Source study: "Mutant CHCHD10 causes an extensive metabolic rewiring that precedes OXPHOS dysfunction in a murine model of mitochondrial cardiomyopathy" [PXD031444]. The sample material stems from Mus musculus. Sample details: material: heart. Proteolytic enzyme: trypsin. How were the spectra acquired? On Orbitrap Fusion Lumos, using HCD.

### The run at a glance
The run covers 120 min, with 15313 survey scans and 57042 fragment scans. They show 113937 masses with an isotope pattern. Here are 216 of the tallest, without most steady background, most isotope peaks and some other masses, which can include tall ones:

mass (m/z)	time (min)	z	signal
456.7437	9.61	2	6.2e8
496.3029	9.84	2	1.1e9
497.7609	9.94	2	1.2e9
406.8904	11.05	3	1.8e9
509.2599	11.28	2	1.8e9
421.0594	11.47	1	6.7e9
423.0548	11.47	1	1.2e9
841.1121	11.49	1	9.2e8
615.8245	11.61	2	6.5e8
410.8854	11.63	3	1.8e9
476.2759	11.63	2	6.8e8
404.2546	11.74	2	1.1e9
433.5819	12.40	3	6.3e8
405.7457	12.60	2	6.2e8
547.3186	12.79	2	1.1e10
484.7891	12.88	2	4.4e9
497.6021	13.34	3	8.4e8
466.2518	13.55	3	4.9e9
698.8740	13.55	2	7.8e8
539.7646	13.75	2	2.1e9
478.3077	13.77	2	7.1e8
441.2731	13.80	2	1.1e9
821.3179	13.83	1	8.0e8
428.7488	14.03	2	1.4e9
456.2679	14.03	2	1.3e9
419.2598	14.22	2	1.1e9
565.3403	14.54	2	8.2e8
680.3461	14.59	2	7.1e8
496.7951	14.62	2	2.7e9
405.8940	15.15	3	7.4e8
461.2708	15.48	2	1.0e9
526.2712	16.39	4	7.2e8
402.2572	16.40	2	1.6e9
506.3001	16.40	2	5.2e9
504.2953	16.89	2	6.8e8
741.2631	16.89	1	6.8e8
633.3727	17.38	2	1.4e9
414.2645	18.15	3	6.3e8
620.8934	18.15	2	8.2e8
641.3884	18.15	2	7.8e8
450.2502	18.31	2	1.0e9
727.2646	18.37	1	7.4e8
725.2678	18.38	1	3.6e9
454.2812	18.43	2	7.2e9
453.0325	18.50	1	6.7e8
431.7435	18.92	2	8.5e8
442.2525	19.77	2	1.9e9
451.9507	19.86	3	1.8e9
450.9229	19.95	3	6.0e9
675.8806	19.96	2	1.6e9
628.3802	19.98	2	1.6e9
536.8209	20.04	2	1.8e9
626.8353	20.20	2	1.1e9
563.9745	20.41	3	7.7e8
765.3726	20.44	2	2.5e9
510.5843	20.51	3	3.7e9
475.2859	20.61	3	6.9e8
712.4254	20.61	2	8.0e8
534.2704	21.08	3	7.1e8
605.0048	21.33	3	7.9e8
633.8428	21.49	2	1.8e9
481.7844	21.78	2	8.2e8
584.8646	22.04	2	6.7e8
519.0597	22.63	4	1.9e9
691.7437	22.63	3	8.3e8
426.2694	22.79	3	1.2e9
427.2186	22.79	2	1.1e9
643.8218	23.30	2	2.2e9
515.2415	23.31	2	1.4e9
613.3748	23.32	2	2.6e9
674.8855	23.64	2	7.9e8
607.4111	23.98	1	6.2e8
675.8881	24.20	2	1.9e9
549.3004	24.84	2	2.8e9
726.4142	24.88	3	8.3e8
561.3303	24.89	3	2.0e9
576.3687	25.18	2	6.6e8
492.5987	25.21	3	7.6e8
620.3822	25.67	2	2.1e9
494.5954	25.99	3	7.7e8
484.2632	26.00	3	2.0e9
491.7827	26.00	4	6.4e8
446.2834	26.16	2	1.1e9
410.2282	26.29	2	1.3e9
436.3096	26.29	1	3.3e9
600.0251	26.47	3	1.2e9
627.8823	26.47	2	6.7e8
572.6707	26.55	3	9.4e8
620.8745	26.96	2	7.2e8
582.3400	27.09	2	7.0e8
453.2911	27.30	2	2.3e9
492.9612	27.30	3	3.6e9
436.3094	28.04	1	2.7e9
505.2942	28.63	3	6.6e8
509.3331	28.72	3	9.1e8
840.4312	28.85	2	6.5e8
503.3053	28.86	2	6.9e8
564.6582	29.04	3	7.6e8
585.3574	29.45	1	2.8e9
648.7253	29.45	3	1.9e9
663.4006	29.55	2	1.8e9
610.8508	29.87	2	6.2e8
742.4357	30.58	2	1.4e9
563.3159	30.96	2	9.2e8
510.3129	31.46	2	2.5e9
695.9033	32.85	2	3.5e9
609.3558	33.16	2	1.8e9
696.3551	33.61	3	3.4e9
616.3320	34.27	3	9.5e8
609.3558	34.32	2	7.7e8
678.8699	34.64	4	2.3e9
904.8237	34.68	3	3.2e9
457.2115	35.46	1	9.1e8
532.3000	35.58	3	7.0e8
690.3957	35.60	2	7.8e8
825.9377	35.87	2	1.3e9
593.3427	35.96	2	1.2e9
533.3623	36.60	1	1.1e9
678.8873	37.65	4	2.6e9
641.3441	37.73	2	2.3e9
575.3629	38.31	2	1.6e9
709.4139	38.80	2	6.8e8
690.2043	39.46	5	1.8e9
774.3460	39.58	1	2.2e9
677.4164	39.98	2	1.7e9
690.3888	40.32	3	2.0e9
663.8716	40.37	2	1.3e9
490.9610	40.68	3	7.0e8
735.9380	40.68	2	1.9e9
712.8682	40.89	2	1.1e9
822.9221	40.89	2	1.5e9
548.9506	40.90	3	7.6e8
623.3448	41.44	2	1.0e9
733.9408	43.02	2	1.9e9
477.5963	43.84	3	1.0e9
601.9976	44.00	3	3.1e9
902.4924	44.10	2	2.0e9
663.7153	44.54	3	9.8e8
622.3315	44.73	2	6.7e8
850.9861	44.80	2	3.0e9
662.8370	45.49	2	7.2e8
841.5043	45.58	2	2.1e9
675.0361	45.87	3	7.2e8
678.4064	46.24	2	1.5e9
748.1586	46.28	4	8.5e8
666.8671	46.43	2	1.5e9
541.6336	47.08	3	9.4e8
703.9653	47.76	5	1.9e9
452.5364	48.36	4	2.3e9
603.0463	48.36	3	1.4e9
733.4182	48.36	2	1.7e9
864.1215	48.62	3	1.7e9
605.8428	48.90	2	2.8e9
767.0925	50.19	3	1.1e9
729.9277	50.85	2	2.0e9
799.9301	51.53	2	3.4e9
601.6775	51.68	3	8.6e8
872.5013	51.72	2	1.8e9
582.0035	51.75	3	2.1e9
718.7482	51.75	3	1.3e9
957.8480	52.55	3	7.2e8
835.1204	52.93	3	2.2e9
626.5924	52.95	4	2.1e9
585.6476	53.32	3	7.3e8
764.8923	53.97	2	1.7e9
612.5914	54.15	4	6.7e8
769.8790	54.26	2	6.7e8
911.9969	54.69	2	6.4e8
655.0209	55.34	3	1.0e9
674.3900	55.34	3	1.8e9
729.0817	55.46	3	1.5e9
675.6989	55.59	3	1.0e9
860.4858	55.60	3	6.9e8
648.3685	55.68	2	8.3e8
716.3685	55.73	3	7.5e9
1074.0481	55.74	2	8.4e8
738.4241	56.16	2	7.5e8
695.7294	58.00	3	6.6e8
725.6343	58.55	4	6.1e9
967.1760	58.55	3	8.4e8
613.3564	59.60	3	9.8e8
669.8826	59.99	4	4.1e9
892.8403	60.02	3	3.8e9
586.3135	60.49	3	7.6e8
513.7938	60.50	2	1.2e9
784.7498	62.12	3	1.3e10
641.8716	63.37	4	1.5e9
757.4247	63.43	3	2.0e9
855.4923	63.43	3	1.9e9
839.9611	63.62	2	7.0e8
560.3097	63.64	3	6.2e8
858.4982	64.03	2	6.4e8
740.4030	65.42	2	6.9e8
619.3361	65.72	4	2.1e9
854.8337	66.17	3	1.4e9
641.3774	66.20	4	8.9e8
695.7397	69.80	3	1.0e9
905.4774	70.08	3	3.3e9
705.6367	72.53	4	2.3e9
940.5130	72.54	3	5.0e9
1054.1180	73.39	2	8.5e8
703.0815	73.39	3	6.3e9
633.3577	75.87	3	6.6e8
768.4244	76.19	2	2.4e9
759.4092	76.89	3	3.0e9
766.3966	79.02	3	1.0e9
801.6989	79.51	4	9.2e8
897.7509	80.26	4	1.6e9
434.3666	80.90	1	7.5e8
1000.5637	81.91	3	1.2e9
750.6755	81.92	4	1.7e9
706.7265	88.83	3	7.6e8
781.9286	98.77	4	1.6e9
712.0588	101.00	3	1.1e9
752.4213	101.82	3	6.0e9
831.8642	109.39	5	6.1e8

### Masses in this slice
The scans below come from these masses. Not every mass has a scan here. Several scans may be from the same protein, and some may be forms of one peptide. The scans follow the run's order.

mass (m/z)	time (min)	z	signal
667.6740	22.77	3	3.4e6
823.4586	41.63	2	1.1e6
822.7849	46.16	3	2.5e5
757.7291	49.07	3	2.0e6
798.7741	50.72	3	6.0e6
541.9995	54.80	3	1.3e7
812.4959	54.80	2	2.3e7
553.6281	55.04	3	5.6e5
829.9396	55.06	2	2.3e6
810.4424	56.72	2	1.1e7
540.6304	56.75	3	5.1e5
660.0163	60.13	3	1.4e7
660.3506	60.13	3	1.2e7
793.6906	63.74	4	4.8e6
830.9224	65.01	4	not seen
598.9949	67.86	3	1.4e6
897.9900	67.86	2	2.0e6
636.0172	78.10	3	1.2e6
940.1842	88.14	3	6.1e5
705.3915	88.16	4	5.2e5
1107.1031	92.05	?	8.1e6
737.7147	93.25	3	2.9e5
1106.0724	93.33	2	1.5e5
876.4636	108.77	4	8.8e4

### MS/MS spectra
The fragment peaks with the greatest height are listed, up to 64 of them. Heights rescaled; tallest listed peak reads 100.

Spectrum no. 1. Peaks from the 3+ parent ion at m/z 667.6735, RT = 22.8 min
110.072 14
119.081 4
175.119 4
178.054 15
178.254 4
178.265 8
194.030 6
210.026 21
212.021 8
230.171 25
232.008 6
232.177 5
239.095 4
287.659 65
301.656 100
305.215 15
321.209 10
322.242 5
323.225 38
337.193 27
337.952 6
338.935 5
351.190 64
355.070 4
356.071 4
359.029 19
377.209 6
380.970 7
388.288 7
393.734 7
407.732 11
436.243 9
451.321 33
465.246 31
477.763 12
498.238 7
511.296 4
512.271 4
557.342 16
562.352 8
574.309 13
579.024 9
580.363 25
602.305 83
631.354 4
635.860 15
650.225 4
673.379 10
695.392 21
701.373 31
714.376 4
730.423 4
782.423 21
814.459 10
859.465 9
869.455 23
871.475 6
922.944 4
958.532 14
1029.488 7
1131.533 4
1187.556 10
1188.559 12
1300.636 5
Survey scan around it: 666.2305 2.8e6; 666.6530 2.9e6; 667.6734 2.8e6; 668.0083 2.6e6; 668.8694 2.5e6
Shortlist:
1. [TMTpro]-C[Carbamidomethyl]HVIGTC[Carbamidomethyl]SSDEK[TMTpro] (very strong, 99%)
Fragment ions:
* 451.32 = y1
* 580.36 = y2
* 695.39 = y3
* 782.42 = y4
* 869.46 = y5
* 1029.49 = y6
* 1187.56 = y8
* 1300.64 = y9
* 465.25 = b1
* 602.31 = b2
* 301.66 = b2++
* 701.37 = b3
* 351.19 = b3++
* 814.46 = b4
* 407.73 = b4++
* 871.48 = b5
* 436.24 = b5++
* 562.35 = y2-H2O
* 477.76 = b6-H2O++
* 574.31 = a2
* 673.38 = a3
* 110.07 = Imm-H
* 305.22 = intact tag
* 1188.56 = y8 M+1

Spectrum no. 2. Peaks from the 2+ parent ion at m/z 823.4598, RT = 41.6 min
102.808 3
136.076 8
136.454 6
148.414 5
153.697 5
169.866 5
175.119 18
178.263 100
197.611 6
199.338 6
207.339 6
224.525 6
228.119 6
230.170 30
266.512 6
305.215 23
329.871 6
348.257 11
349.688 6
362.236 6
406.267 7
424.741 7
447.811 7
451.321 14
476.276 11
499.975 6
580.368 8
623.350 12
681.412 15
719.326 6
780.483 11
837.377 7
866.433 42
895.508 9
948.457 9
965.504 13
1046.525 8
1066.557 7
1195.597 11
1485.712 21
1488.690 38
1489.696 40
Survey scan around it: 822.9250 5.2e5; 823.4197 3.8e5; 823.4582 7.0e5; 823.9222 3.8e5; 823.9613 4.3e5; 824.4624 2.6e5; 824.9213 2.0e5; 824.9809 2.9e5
Shortlist:
1. [TMTpro]-GNFQDVTEK[TMTpro] (very strong, 99%)
Fragment ions:
* 451.32 = y1
* 580.37 = y2
* 681.41 = y3
* 780.48 = y4
* 895.51 = y5
* 362.24 = b1
* 476.28 = b2
* 623.35 = b3
* 866.43 = b5
* 965.50 = b6
* 1066.56 = b7
* 1195.60 = b8
* 305.22 = intact tag

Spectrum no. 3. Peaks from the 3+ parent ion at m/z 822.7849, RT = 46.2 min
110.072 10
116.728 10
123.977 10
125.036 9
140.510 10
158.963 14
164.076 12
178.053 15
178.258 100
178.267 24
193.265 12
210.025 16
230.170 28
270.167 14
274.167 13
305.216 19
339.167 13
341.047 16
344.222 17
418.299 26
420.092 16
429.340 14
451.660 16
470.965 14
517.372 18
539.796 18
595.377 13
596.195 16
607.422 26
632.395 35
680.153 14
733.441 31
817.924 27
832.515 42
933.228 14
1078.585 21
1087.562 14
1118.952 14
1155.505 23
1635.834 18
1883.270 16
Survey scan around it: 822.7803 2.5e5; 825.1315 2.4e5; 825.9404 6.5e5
Shortlist:
1. [TMTpro]-LVN[Deamidated]TVPSATAEPGDSDK[TMTpro]R (strong, 90%)
Fragment ions:
* 607.42 = y2
* 1078.59 = y7
* 539.80 = y7++
* 817.92 = y13++
* 418.30 = b1
* 517.37 = b2
* 632.40 = b3
* 733.44 = b4
* 832.52 = b5
* 305.22 = intact tag

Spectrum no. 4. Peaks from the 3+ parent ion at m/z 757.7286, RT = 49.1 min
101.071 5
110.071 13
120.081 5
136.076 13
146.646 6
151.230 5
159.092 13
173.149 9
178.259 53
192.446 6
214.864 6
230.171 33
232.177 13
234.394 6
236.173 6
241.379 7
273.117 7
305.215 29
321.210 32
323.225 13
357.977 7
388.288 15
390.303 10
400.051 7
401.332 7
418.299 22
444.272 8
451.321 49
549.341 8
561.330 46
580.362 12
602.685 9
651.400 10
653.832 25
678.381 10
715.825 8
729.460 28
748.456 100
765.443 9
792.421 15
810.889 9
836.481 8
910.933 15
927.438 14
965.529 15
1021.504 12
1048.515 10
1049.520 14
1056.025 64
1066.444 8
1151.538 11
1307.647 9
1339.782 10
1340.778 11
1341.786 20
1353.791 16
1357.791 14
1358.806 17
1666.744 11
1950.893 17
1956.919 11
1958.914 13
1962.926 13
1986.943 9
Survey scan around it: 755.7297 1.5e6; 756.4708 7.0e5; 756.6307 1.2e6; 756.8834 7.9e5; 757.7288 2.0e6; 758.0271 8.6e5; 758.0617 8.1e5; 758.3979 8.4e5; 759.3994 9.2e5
Shortlist:
1. [TMTpro]-LMENGRWDEANAEK[TMTpro] (very strong, 99%)
Fragment ions:
* 451.32 = y1
* 580.36 = y2
* 651.40 = y3
* 765.44 = y4
* 836.48 = y5
* 965.53 = y6
* 927.44 = y13++
* 418.30 = b1
* 549.34 = b2
* 678.38 = b3
* 792.42 = b4
* 653.83 = b8++
* 810.89 = b11++
* 910.93 = b13++
* 390.30 = a1
* 159.09 = Imm-W
* 305.22 = intact tag

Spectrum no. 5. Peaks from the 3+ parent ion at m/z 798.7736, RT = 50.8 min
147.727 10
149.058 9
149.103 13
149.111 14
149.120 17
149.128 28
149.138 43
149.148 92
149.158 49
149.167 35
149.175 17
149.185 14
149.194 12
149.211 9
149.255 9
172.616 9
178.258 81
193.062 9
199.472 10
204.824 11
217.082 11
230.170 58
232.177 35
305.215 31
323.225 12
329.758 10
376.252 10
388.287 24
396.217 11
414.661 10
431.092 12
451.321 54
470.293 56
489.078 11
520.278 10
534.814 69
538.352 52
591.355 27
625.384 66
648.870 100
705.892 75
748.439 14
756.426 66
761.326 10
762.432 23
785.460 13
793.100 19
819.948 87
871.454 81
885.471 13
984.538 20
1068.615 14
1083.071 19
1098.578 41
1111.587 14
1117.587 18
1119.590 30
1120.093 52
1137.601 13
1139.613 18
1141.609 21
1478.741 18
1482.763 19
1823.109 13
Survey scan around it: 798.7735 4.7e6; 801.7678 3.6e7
Shortlist:
1. [TMTpro]-SK[TMTpro]DEIDNLDMSSK[TMTpro] (very strong, 99%)
Fragment ions:
* 451.32 = y1
* 538.35 = y2
* 625.38 = y3
* 756.43 = y4
* 871.45 = y5
* 984.54 = y6
* 1098.58 = y7
* 470.29 = b3++
* 1068.62 = b4
* 534.81 = b4++
* 591.36 = b5++
* 648.87 = b6++
* 705.89 = b7++
* 762.43 = b8++
* 819.95 = b9++
* 885.47 = b10++
* 793.10 = precursor-NH3+++
* 305.22 = intact tag

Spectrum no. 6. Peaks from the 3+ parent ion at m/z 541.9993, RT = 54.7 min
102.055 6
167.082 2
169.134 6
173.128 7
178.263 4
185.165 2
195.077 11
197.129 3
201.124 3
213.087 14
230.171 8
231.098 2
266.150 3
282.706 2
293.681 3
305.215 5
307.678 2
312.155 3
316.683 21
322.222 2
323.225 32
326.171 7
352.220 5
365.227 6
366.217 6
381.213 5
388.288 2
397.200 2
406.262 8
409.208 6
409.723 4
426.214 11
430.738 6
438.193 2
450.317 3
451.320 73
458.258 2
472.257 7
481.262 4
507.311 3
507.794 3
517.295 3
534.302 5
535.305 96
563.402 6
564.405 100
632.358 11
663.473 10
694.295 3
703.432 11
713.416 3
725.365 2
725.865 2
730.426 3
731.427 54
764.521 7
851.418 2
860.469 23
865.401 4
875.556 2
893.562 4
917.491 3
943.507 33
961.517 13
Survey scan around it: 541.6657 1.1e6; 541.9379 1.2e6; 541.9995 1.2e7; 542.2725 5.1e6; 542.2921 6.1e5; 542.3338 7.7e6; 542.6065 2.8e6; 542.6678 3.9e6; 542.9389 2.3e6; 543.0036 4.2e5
Shortlist:
1. [TMTpro]-TEPVETVLK[TMTpro] (very strong, 99%)
Fragment ions:
* 451.32 = y1
* 564.41 = y2
* 282.71 = y2++
* 663.47 = y3
* 764.52 = y4
* 893.56 = y5
* 406.26 = b1
* 535.31 = b2
* 632.36 = b3
* 731.43 = b4
* 860.47 = b5
* 961.52 = b6
* 875.56 = y5-H2O
* 517.30 = b2-H2O
* 713.42 = b4-H2O
* 943.51 = b6-H2O
* 507.31 = a2
* 703.43 = a4
* 169.13 = int(PV-CO)
* 173.13 = int(TV-CO)
* 197.13 = int(PV)
* 201.12 = int(TV)
* 213.09 = int(ET-H2O)
* 231.10 = int(ET)
* 326.17 = int(EPV)
* 102.06 = Imm-E
* 305.22 = intact tag

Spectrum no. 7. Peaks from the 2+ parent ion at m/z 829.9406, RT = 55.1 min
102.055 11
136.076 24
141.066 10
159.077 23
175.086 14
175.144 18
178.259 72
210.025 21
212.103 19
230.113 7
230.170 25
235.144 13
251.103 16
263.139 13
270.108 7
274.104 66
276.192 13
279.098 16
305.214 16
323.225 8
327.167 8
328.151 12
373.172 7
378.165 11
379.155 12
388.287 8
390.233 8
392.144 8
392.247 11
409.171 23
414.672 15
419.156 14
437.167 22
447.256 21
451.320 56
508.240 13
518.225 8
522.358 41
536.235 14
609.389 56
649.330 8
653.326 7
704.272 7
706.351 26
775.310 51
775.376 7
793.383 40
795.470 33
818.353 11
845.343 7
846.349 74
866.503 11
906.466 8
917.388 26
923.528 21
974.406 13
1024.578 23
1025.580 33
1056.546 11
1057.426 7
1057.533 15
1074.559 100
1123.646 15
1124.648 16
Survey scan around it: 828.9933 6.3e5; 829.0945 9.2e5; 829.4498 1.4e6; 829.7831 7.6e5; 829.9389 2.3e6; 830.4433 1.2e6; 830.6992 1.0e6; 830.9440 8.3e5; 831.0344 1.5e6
Shortlist:
1. SADYVVTGAWSAK[TMTpro] (very strong, 99%)
Fragment ions:
* 451.32 = y1
* 522.36 = y2
* 609.39 = y3
* 795.47 = y4
* 866.50 = y5
* 923.53 = y6
* 1024.58 = y7
* 1123.65 = y8
* 159.08 = b2
* 274.10 = b3
* 437.17 = b4
* 536.24 = b5
* 141.07 = b2-H2O
* 419.16 = b4-H2O
* 518.23 = b5-H2O
* 409.17 = a4
* 508.24 = a5
* 212.10 = int(TGA-H2O)
* 230.11 = int(TGA)
* 378.17 = int(DYV)
* 136.08 = Imm-Y
* 305.21 = intact tag
* 1124.65 = y8 M+1

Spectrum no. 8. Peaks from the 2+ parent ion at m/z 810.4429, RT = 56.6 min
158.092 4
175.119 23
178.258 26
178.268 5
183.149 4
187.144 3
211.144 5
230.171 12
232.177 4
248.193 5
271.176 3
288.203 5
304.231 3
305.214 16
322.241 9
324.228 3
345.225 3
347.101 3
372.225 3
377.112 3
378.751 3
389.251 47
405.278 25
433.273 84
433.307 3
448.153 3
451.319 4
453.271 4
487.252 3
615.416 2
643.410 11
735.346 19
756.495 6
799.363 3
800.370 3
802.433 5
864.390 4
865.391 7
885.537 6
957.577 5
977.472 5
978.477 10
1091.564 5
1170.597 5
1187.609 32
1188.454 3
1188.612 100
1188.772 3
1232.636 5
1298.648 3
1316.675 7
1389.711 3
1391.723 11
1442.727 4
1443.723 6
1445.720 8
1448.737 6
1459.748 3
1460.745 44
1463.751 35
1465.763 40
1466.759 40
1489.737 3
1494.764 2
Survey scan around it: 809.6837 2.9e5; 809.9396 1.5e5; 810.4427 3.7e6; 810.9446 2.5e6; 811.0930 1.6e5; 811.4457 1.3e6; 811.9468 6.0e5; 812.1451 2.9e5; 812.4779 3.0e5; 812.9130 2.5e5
Shortlist:
1. [TMTpro]-QPLLEAC[Carbamidomethyl]DTLR (very strong, 99%)
Fragment ions:
* 175.12 = y1
* 288.20 = y2
* 389.25 = y3
* 735.35 = y6
* 864.39 = y7
* 977.47 = y8
* 1187.61 = y10
* 433.27 = b1
* 643.41 = b3
* 756.50 = b4
* 885.54 = b5
* 158.09 = y1-NH3
* 271.18 = y2-NH3
* 372.23 = y3-NH3
* 487.25 = y4-NH3
* 405.28 = a1
* 615.42 = a3
* 324.23 = int(PLL)
* 347.10 = int(AC[Carbamidomethyl]D)
* 377.11 = int(C[Carbamidomethyl]DT)
* 448.15 = int(AC[Carbamidomethyl]DT)
* 453.27 = int(PLLE)
* 305.21 = intact tag

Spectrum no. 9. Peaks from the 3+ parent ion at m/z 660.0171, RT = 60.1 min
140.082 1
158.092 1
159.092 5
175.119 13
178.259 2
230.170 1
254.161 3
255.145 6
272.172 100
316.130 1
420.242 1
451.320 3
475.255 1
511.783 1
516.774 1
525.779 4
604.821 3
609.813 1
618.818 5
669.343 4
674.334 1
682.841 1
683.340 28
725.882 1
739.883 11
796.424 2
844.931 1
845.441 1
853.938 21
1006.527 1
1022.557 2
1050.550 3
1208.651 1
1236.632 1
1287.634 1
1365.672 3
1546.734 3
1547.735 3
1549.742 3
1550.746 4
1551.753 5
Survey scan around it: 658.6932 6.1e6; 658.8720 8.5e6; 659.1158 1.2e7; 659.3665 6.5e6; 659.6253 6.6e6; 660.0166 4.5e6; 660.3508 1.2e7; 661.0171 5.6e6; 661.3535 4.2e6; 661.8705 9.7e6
Shortlist:
1. [TMTpro]-DRGSAASTWELLDPR (very strong, 99%)
Fragment ions:
* 175.12 = y1
* 272.17 = y2
* 420.24 = b1
* 475.26 = b7++
* 1050.55 = b8
* 525.78 = b8++
* 1236.63 = b9
* 618.82 = b9++
* 1365.67 = b10
* 683.34 = b10++
* 739.88 = b11++
* 796.42 = b12++
* 853.94 = b13++
* 158.09 = y1-NH3
* 254.16 = y2-H2O
* 255.15 = y2-NH3
* 845.44 = b6-NH3
* 516.77 = b8-H2O++
* 609.81 = b9-H2O++
* 674.33 = b10-H2O++
* 844.93 = b13-H2O++
* 1022.56 = a8
* 316.13 = int(WE)
* 159.09 = Imm-W

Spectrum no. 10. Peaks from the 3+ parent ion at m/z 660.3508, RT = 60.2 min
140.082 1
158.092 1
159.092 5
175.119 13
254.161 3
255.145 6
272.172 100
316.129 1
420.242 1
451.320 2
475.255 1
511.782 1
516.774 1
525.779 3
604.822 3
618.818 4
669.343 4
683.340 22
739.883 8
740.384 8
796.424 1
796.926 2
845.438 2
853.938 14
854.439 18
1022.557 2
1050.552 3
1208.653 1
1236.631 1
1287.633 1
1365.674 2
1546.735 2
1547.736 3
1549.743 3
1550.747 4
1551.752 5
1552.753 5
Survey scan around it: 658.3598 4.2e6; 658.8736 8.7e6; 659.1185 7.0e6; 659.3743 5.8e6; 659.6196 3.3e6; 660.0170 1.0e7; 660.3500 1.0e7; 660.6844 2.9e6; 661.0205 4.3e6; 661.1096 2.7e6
Shortlist:
1. [TMTpro]-DRGSAASTWELLDPR via the M+1 peak (very strong, 99%)
Fragment ions:
* 175.12 = y1
* 272.17 = y2
* 420.24 = b1
* 475.26 = b7++
* 1050.55 = b8
* 525.78 = b8++
* 1236.63 = b9
* 618.82 = b9++
* 1365.67 = b10
* 683.34 = b10++
* 739.88 = b11++
* 796.42 = b12++
* 853.94 = b13++
* 158.09 = y1-NH3
* 254.16 = y2-H2O
* 255.15 = y2-NH3
* 845.44 = b6-NH3
* 516.77 = b8-H2O++
* 1022.56 = a8
* 316.13 = int(WE)
* 159.09 = Imm-W
* 740.38 = b11++ M+1
* 796.93 = b12++ M+1
* 854.44 = b13++ M+1

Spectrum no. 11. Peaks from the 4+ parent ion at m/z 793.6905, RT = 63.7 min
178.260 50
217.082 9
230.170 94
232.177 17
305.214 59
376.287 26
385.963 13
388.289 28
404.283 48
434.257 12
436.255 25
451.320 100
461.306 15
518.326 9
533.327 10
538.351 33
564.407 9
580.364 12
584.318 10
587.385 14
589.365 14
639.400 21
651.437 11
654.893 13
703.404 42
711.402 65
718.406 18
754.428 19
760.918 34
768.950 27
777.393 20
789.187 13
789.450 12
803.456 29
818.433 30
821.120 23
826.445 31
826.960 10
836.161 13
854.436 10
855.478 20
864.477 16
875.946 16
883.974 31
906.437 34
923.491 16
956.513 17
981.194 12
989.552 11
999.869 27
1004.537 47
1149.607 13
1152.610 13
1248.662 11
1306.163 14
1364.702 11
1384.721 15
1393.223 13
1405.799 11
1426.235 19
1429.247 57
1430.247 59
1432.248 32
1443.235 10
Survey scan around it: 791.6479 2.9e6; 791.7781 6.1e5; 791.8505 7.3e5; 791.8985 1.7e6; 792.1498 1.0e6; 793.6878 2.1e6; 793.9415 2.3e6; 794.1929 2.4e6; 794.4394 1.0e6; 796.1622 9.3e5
Shortlist:
1. [TMTpro]-VGGAEGTK[TMTpro]LDDDFK[TMTpro]DMEK[TMTpro] (very strong, 99%)
Fragment ions:
* 451.32 = y1
* 580.36 = y2
* 711.40 = y3
* 1405.80 = y6
* 703.40 = y6++
* 760.92 = y7++
* 818.43 = y8++
* 875.95 = y9++
* 923.49 = y17+++
* 404.28 = b1
* 461.31 = b2
* 518.33 = b3
* 589.37 = b4
* 718.41 = b5
* 654.89 = b8++
* 768.95 = b10++
* 883.97 = b12++
* 821.12 = b15+++
* 376.29 = a1
* 789.19 = precursor-H2O++++
* 826.45 = int(FK[TMTpro]DM)
* 305.21 = intact tag

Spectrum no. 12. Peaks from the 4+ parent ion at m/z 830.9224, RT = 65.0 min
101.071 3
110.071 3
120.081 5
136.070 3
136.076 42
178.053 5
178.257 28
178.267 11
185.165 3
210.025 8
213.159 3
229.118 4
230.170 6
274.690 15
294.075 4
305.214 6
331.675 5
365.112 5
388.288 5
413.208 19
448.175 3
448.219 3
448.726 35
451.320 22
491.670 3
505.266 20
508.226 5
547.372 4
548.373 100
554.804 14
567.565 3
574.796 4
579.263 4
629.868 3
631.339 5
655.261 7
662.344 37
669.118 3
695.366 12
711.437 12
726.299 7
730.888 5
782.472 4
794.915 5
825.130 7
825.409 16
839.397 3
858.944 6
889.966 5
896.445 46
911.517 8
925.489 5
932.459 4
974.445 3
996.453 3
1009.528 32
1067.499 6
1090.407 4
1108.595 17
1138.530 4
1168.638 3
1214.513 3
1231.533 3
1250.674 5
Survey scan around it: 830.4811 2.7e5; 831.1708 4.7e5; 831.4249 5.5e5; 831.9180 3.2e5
Shortlist: no reliable match

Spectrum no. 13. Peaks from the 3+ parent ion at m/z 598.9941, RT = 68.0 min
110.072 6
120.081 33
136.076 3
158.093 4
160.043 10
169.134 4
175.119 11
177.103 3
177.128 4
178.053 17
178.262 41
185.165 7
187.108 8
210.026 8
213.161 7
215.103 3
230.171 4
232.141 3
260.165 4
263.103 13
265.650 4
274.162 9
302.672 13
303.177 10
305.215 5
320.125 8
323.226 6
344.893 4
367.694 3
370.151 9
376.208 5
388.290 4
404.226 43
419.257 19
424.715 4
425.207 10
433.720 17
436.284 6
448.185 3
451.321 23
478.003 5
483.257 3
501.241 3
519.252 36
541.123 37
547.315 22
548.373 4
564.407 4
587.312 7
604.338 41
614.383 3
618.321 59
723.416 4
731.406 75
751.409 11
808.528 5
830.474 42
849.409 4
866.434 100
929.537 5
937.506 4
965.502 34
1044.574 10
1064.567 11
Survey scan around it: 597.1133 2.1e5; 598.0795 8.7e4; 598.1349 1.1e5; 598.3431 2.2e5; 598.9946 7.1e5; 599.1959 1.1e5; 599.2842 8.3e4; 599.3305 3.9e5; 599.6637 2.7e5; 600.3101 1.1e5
Shortlist:
1. [TMTpro]-NQGFDVVLVDTAGR (very strong, 99%)
Fragment ions:
* 175.12 = y1
* 232.14 = y2
* 303.18 = y3
* 404.23 = y4
* 519.25 = y5
* 618.32 = y6
* 731.41 = y7
* 830.47 = y8
* 929.54 = y9
* 1044.57 = y10
* 419.26 = b1
* 547.32 = b2
* 604.34 = b3
* 751.41 = b4
* 866.43 = b5
* 965.50 = b6
* 1064.57 = b7
* 158.09 = y1-NH3
* 501.24 = y5-H2O
* 587.31 = b3-NH3
* 849.41 = b5-NH3
* 723.42 = a4
* 937.51 = a6
* 185.17 = int(VL-CO)
* 187.11 = int(DV-CO)
* 213.16 = int(VL)
* 215.10 = int(DV)
* 263.10 = int(FD)
* 320.13 = int(GFD)
* 448.19 = int(QGFD)
* 120.08 = Imm-F
* 305.22 = intact tag

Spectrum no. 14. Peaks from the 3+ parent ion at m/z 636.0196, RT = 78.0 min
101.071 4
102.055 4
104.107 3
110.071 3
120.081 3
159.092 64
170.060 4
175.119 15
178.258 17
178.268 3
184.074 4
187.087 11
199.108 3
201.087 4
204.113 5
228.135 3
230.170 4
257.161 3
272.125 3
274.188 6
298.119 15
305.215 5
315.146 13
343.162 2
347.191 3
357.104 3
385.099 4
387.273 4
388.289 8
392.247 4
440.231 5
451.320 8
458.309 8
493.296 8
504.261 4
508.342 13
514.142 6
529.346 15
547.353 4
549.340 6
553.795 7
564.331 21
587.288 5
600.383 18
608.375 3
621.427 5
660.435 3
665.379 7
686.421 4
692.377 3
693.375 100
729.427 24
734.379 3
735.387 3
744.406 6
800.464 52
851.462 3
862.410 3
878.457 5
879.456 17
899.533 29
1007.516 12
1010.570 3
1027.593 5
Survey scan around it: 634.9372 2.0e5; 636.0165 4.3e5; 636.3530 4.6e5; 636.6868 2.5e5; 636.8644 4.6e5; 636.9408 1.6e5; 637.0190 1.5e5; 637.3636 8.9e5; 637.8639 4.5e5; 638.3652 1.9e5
Shortlist:
1. [TMTpro]-STAEWQVAEAAALVR (very strong, 99%)
Fragment ions:
* 175.12 = y1
* 274.19 = y2
* 387.27 = y3
* 458.31 = y4
* 529.35 = y5
* 600.38 = y6
* 729.43 = y7
* 800.46 = y8
* 899.53 = y9
* 1027.59 = y10
* 392.25 = b1
* 493.30 = b2
* 564.33 = b3
* 693.38 = b4
* 879.46 = b5
* 1007.52 = b6
* 257.16 = y2-NH3
* 1010.57 = y10-NH3
* 665.38 = a4
* 851.46 = a5
* 201.09 = int(AE)
* 228.14 = int(QV)
* 272.13 = int(AEA)
* 315.15 = int(WQ)
* 343.16 = int(AEAA)
* 101.07 = Imm-Q
* 102.06 = Imm-E
* 159.09 = Imm-W
* 305.22 = intact tag

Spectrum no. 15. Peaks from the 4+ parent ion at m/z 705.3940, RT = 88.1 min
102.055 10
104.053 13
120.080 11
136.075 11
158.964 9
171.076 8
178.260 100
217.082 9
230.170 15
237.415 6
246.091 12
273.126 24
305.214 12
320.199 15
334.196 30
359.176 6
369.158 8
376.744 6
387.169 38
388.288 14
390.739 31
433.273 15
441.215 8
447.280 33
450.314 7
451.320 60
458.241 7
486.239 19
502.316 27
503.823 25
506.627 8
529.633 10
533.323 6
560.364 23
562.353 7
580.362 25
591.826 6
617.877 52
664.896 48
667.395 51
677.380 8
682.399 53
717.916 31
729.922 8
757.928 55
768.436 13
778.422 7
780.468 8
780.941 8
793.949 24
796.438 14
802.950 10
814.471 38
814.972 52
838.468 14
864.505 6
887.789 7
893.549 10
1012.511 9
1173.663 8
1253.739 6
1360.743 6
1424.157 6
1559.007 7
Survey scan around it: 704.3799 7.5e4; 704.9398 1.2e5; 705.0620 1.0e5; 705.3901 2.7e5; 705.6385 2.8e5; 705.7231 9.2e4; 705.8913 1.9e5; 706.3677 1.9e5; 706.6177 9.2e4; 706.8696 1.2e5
Shortlist:
1. [TMTpro]-QPHILLLDEATSALDTESEK[TMTpro] (strong, 90%)
Fragment ions:
* 451.32 = y1
* 580.36 = y2
* 796.44 = y4
* 1012.51 = y6
* 433.27 = b1
* 334.20 = b3++
* 780.47 = b4
* 390.74 = b4++
* 893.55 = b5
* 447.28 = b5++
* 503.82 = b6++
* 560.36 = b7++
* 617.88 = b8++
* 682.40 = b9++
* 717.92 = b10++
* 768.44 = b11++
* 562.35 = y2-H2O
* 778.42 = y4-H2O
* 802.95 = b12-H2O++
* 838.47 = b13-H2O++
* 217.08 = int(DT)
* 102.06 = Imm-E
* 305.21 = intact tag

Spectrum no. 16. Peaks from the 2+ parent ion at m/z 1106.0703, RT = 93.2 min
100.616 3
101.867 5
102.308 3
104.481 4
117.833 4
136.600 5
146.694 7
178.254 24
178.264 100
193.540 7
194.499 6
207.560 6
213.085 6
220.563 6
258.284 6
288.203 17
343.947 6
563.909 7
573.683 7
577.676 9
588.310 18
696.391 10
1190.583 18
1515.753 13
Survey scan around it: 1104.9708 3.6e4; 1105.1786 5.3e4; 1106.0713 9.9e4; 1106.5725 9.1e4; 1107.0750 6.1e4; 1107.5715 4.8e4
Shortlist:
1. [TMTpro]-LYDPLDGMVSIDGQDIR (strong, 90%)
Fragment ions:
* 288.20 = y2
* 588.31 = y5
* 1190.58 = y11
* 1515.75 = y14
* 696.39 = b3

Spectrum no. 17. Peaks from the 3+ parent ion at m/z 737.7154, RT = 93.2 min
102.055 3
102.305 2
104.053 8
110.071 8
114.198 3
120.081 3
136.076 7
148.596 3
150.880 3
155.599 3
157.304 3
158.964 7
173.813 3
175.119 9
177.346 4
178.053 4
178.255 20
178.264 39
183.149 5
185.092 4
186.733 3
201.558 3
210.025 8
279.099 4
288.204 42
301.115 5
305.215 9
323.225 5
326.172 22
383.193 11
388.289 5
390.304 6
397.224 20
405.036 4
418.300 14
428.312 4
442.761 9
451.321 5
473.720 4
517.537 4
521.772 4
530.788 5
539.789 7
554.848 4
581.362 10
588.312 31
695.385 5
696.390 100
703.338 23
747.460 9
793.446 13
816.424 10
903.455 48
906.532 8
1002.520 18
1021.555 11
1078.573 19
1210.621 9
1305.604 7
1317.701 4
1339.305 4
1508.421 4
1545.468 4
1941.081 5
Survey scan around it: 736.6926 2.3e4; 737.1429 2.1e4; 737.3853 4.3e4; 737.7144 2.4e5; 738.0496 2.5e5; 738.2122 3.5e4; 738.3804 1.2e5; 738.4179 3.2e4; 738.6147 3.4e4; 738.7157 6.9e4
The same neutral mass as scan 16, at another charge and at about the same time. Shared peaks include scan 16's b3, y2 and y5.
Shortlist:
1. [TMTpro]-LYDPLDGMVSIDGQDIR (very strong, 99%)
Fragment ions:
* 175.12 = y1
* 288.20 = y2
* 588.31 = y5
* 703.34 = y6
* 816.42 = y7
* 903.46 = y8
* 1002.52 = y9
* 1305.60 = y12
* 418.30 = b1
* 581.36 = b2
* 696.39 = b3
* 793.45 = b4
* 906.53 = b5
* 1021.56 = b6
* 1078.57 = b7
* 390.30 = a1
* 279.10 = int(YD)
* 301.12 = int(DGQ)
* 326.17 = int(DPL)
* 383.19 = int(PLDG)
* 104.05 = Imm-M
* 136.08 = Imm-Y
* 305.22 = intact tag

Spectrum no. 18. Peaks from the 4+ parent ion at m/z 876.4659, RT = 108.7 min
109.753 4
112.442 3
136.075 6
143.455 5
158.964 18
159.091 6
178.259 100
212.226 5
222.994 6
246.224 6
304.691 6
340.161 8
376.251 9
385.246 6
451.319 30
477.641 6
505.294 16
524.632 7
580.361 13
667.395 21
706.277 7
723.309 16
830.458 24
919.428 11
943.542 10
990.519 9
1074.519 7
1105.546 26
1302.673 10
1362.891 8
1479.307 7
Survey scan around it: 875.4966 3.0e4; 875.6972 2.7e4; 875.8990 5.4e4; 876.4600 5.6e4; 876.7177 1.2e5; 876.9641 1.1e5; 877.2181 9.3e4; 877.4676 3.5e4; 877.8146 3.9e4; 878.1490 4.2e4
Shortlist:
1. [TMTpro]-AEWADIDPVPQNDGPNPVVQIIYSEK[TMTpro] (strong, 90%)
Fragment ions:
* 451.32 = y1
* 580.36 = y2
* 667.40 = y3
* 830.46 = y4
* 943.54 = y5
* 376.25 = b1
* 505.29 = b2
* 990.52 = b6
* 1105.55 = b7
* 340.16 = int(PQN)
* 136.08 = Imm-Y
* 159.09 = Imm-W

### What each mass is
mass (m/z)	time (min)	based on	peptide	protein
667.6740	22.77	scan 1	[TMTpro]-C[Carbamidomethyl]HVIGTC[Carbamidomethyl]SSDEK[TMTpro]	Ptgr3
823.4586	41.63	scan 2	[TMTpro]-GNFQDVTEK[TMTpro]	Gtpbp6
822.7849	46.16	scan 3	[TMTpro]-LVN[Deamidated]TVPSATAEPGDSDK[TMTpro]R	Cars2
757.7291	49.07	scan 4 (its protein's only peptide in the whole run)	[TMTpro]-LMENGRWDEANAEK[TMTpro]	Osbp (rests on one peptide)
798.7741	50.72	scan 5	[TMTpro]-SK[TMTpro]DEIDNLDMSSK[TMTpro]	Abcb1a
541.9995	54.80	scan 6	[TMTpro]-TEPVETVLK[TMTpro]	Ptgr3
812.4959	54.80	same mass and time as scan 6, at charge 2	[TMTpro]-TEPVETVLK[TMTpro]	Ptgr3
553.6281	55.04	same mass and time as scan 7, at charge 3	SADYVVTGAWSAK[TMTpro]	Psat1
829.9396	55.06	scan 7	SADYVVTGAWSAK[TMTpro]	Psat1
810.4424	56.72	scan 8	[TMTpro]-QPLLEAC[Carbamidomethyl]DTLR	Cars2
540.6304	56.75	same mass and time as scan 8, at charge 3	[TMTpro]-QPLLEAC[Carbamidomethyl]DTLR	Cars2
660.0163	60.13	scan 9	[TMTpro]-DRGSAASTWELLDPR	Cars2
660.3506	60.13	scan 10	[TMTpro]-DRGSAASTWELLDPR via the M+1 peak	Cars2
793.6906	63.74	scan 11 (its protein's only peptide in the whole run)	[TMTpro]-VGGAEGTK[TMTpro]LDDDFK[TMTpro]DMEK[TMTpro]	Sh3gl1 (rests on one peptide)
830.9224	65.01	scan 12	unknown	-
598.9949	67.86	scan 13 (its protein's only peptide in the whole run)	[TMTpro]-NQGFDVVLVDTAGR	Srpra (rests on one peptide)
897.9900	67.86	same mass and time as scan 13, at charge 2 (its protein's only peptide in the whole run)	[TMTpro]-NQGFDVVLVDTAGR	Srpra (rests on one peptide)
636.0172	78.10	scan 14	[TMTpro]-STAEWQVAEAAALVR	Gtpbp6
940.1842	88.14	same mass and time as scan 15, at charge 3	[TMTpro]-QPHILLLDEATSALDTESEK[TMTpro]	Abcb1a (or a close relative)
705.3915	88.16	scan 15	[TMTpro]-QPHILLLDEATSALDTESEK[TMTpro]	Abcb1a (or a close relative)
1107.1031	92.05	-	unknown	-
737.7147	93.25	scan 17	[TMTpro]-LYDPLDGMVSIDGQDIR	Abcb1a
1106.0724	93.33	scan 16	[TMTpro]-LYDPLDGMVSIDGQDIR	Abcb1a
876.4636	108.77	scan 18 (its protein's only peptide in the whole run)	[TMTpro]-AEWADIDPVPQNDGPNPVVQIIYSEK[TMTpro]	Fnta (rests on one peptide)

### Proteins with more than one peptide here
- Scans 1 and 6: 2 peptides of Prostaglandin reductase-3 (Ptgr3, Q8BGC4). These scans cover residues 198-209 and 226-234 of its 377 residues.
- Scans 2 and 14: 2 peptides of Putative GTP-binding protein 6 (Gtpbp6, Q3U6U5). These scans cover residues 104-118 and 145-153 of its 514 residues.
- Scans 3, 8, 9 and 10: 3 peptides of Probable cysteine--tRNA ligase, mitochondrial (Cars2, Q8BYM8). These scans cover residues 192-209, 505-515 and 527-541 of its 551 residues.
- Scans 5, 15, 16 and 17: 3 peptides of ATP-dependent translocase ABCB1 (Abcb1a, P21447). These scans cover residues 439-455, 640-652 and 1189-1208 of its 1276 residues. 1 of the peptides could also come from a close relative.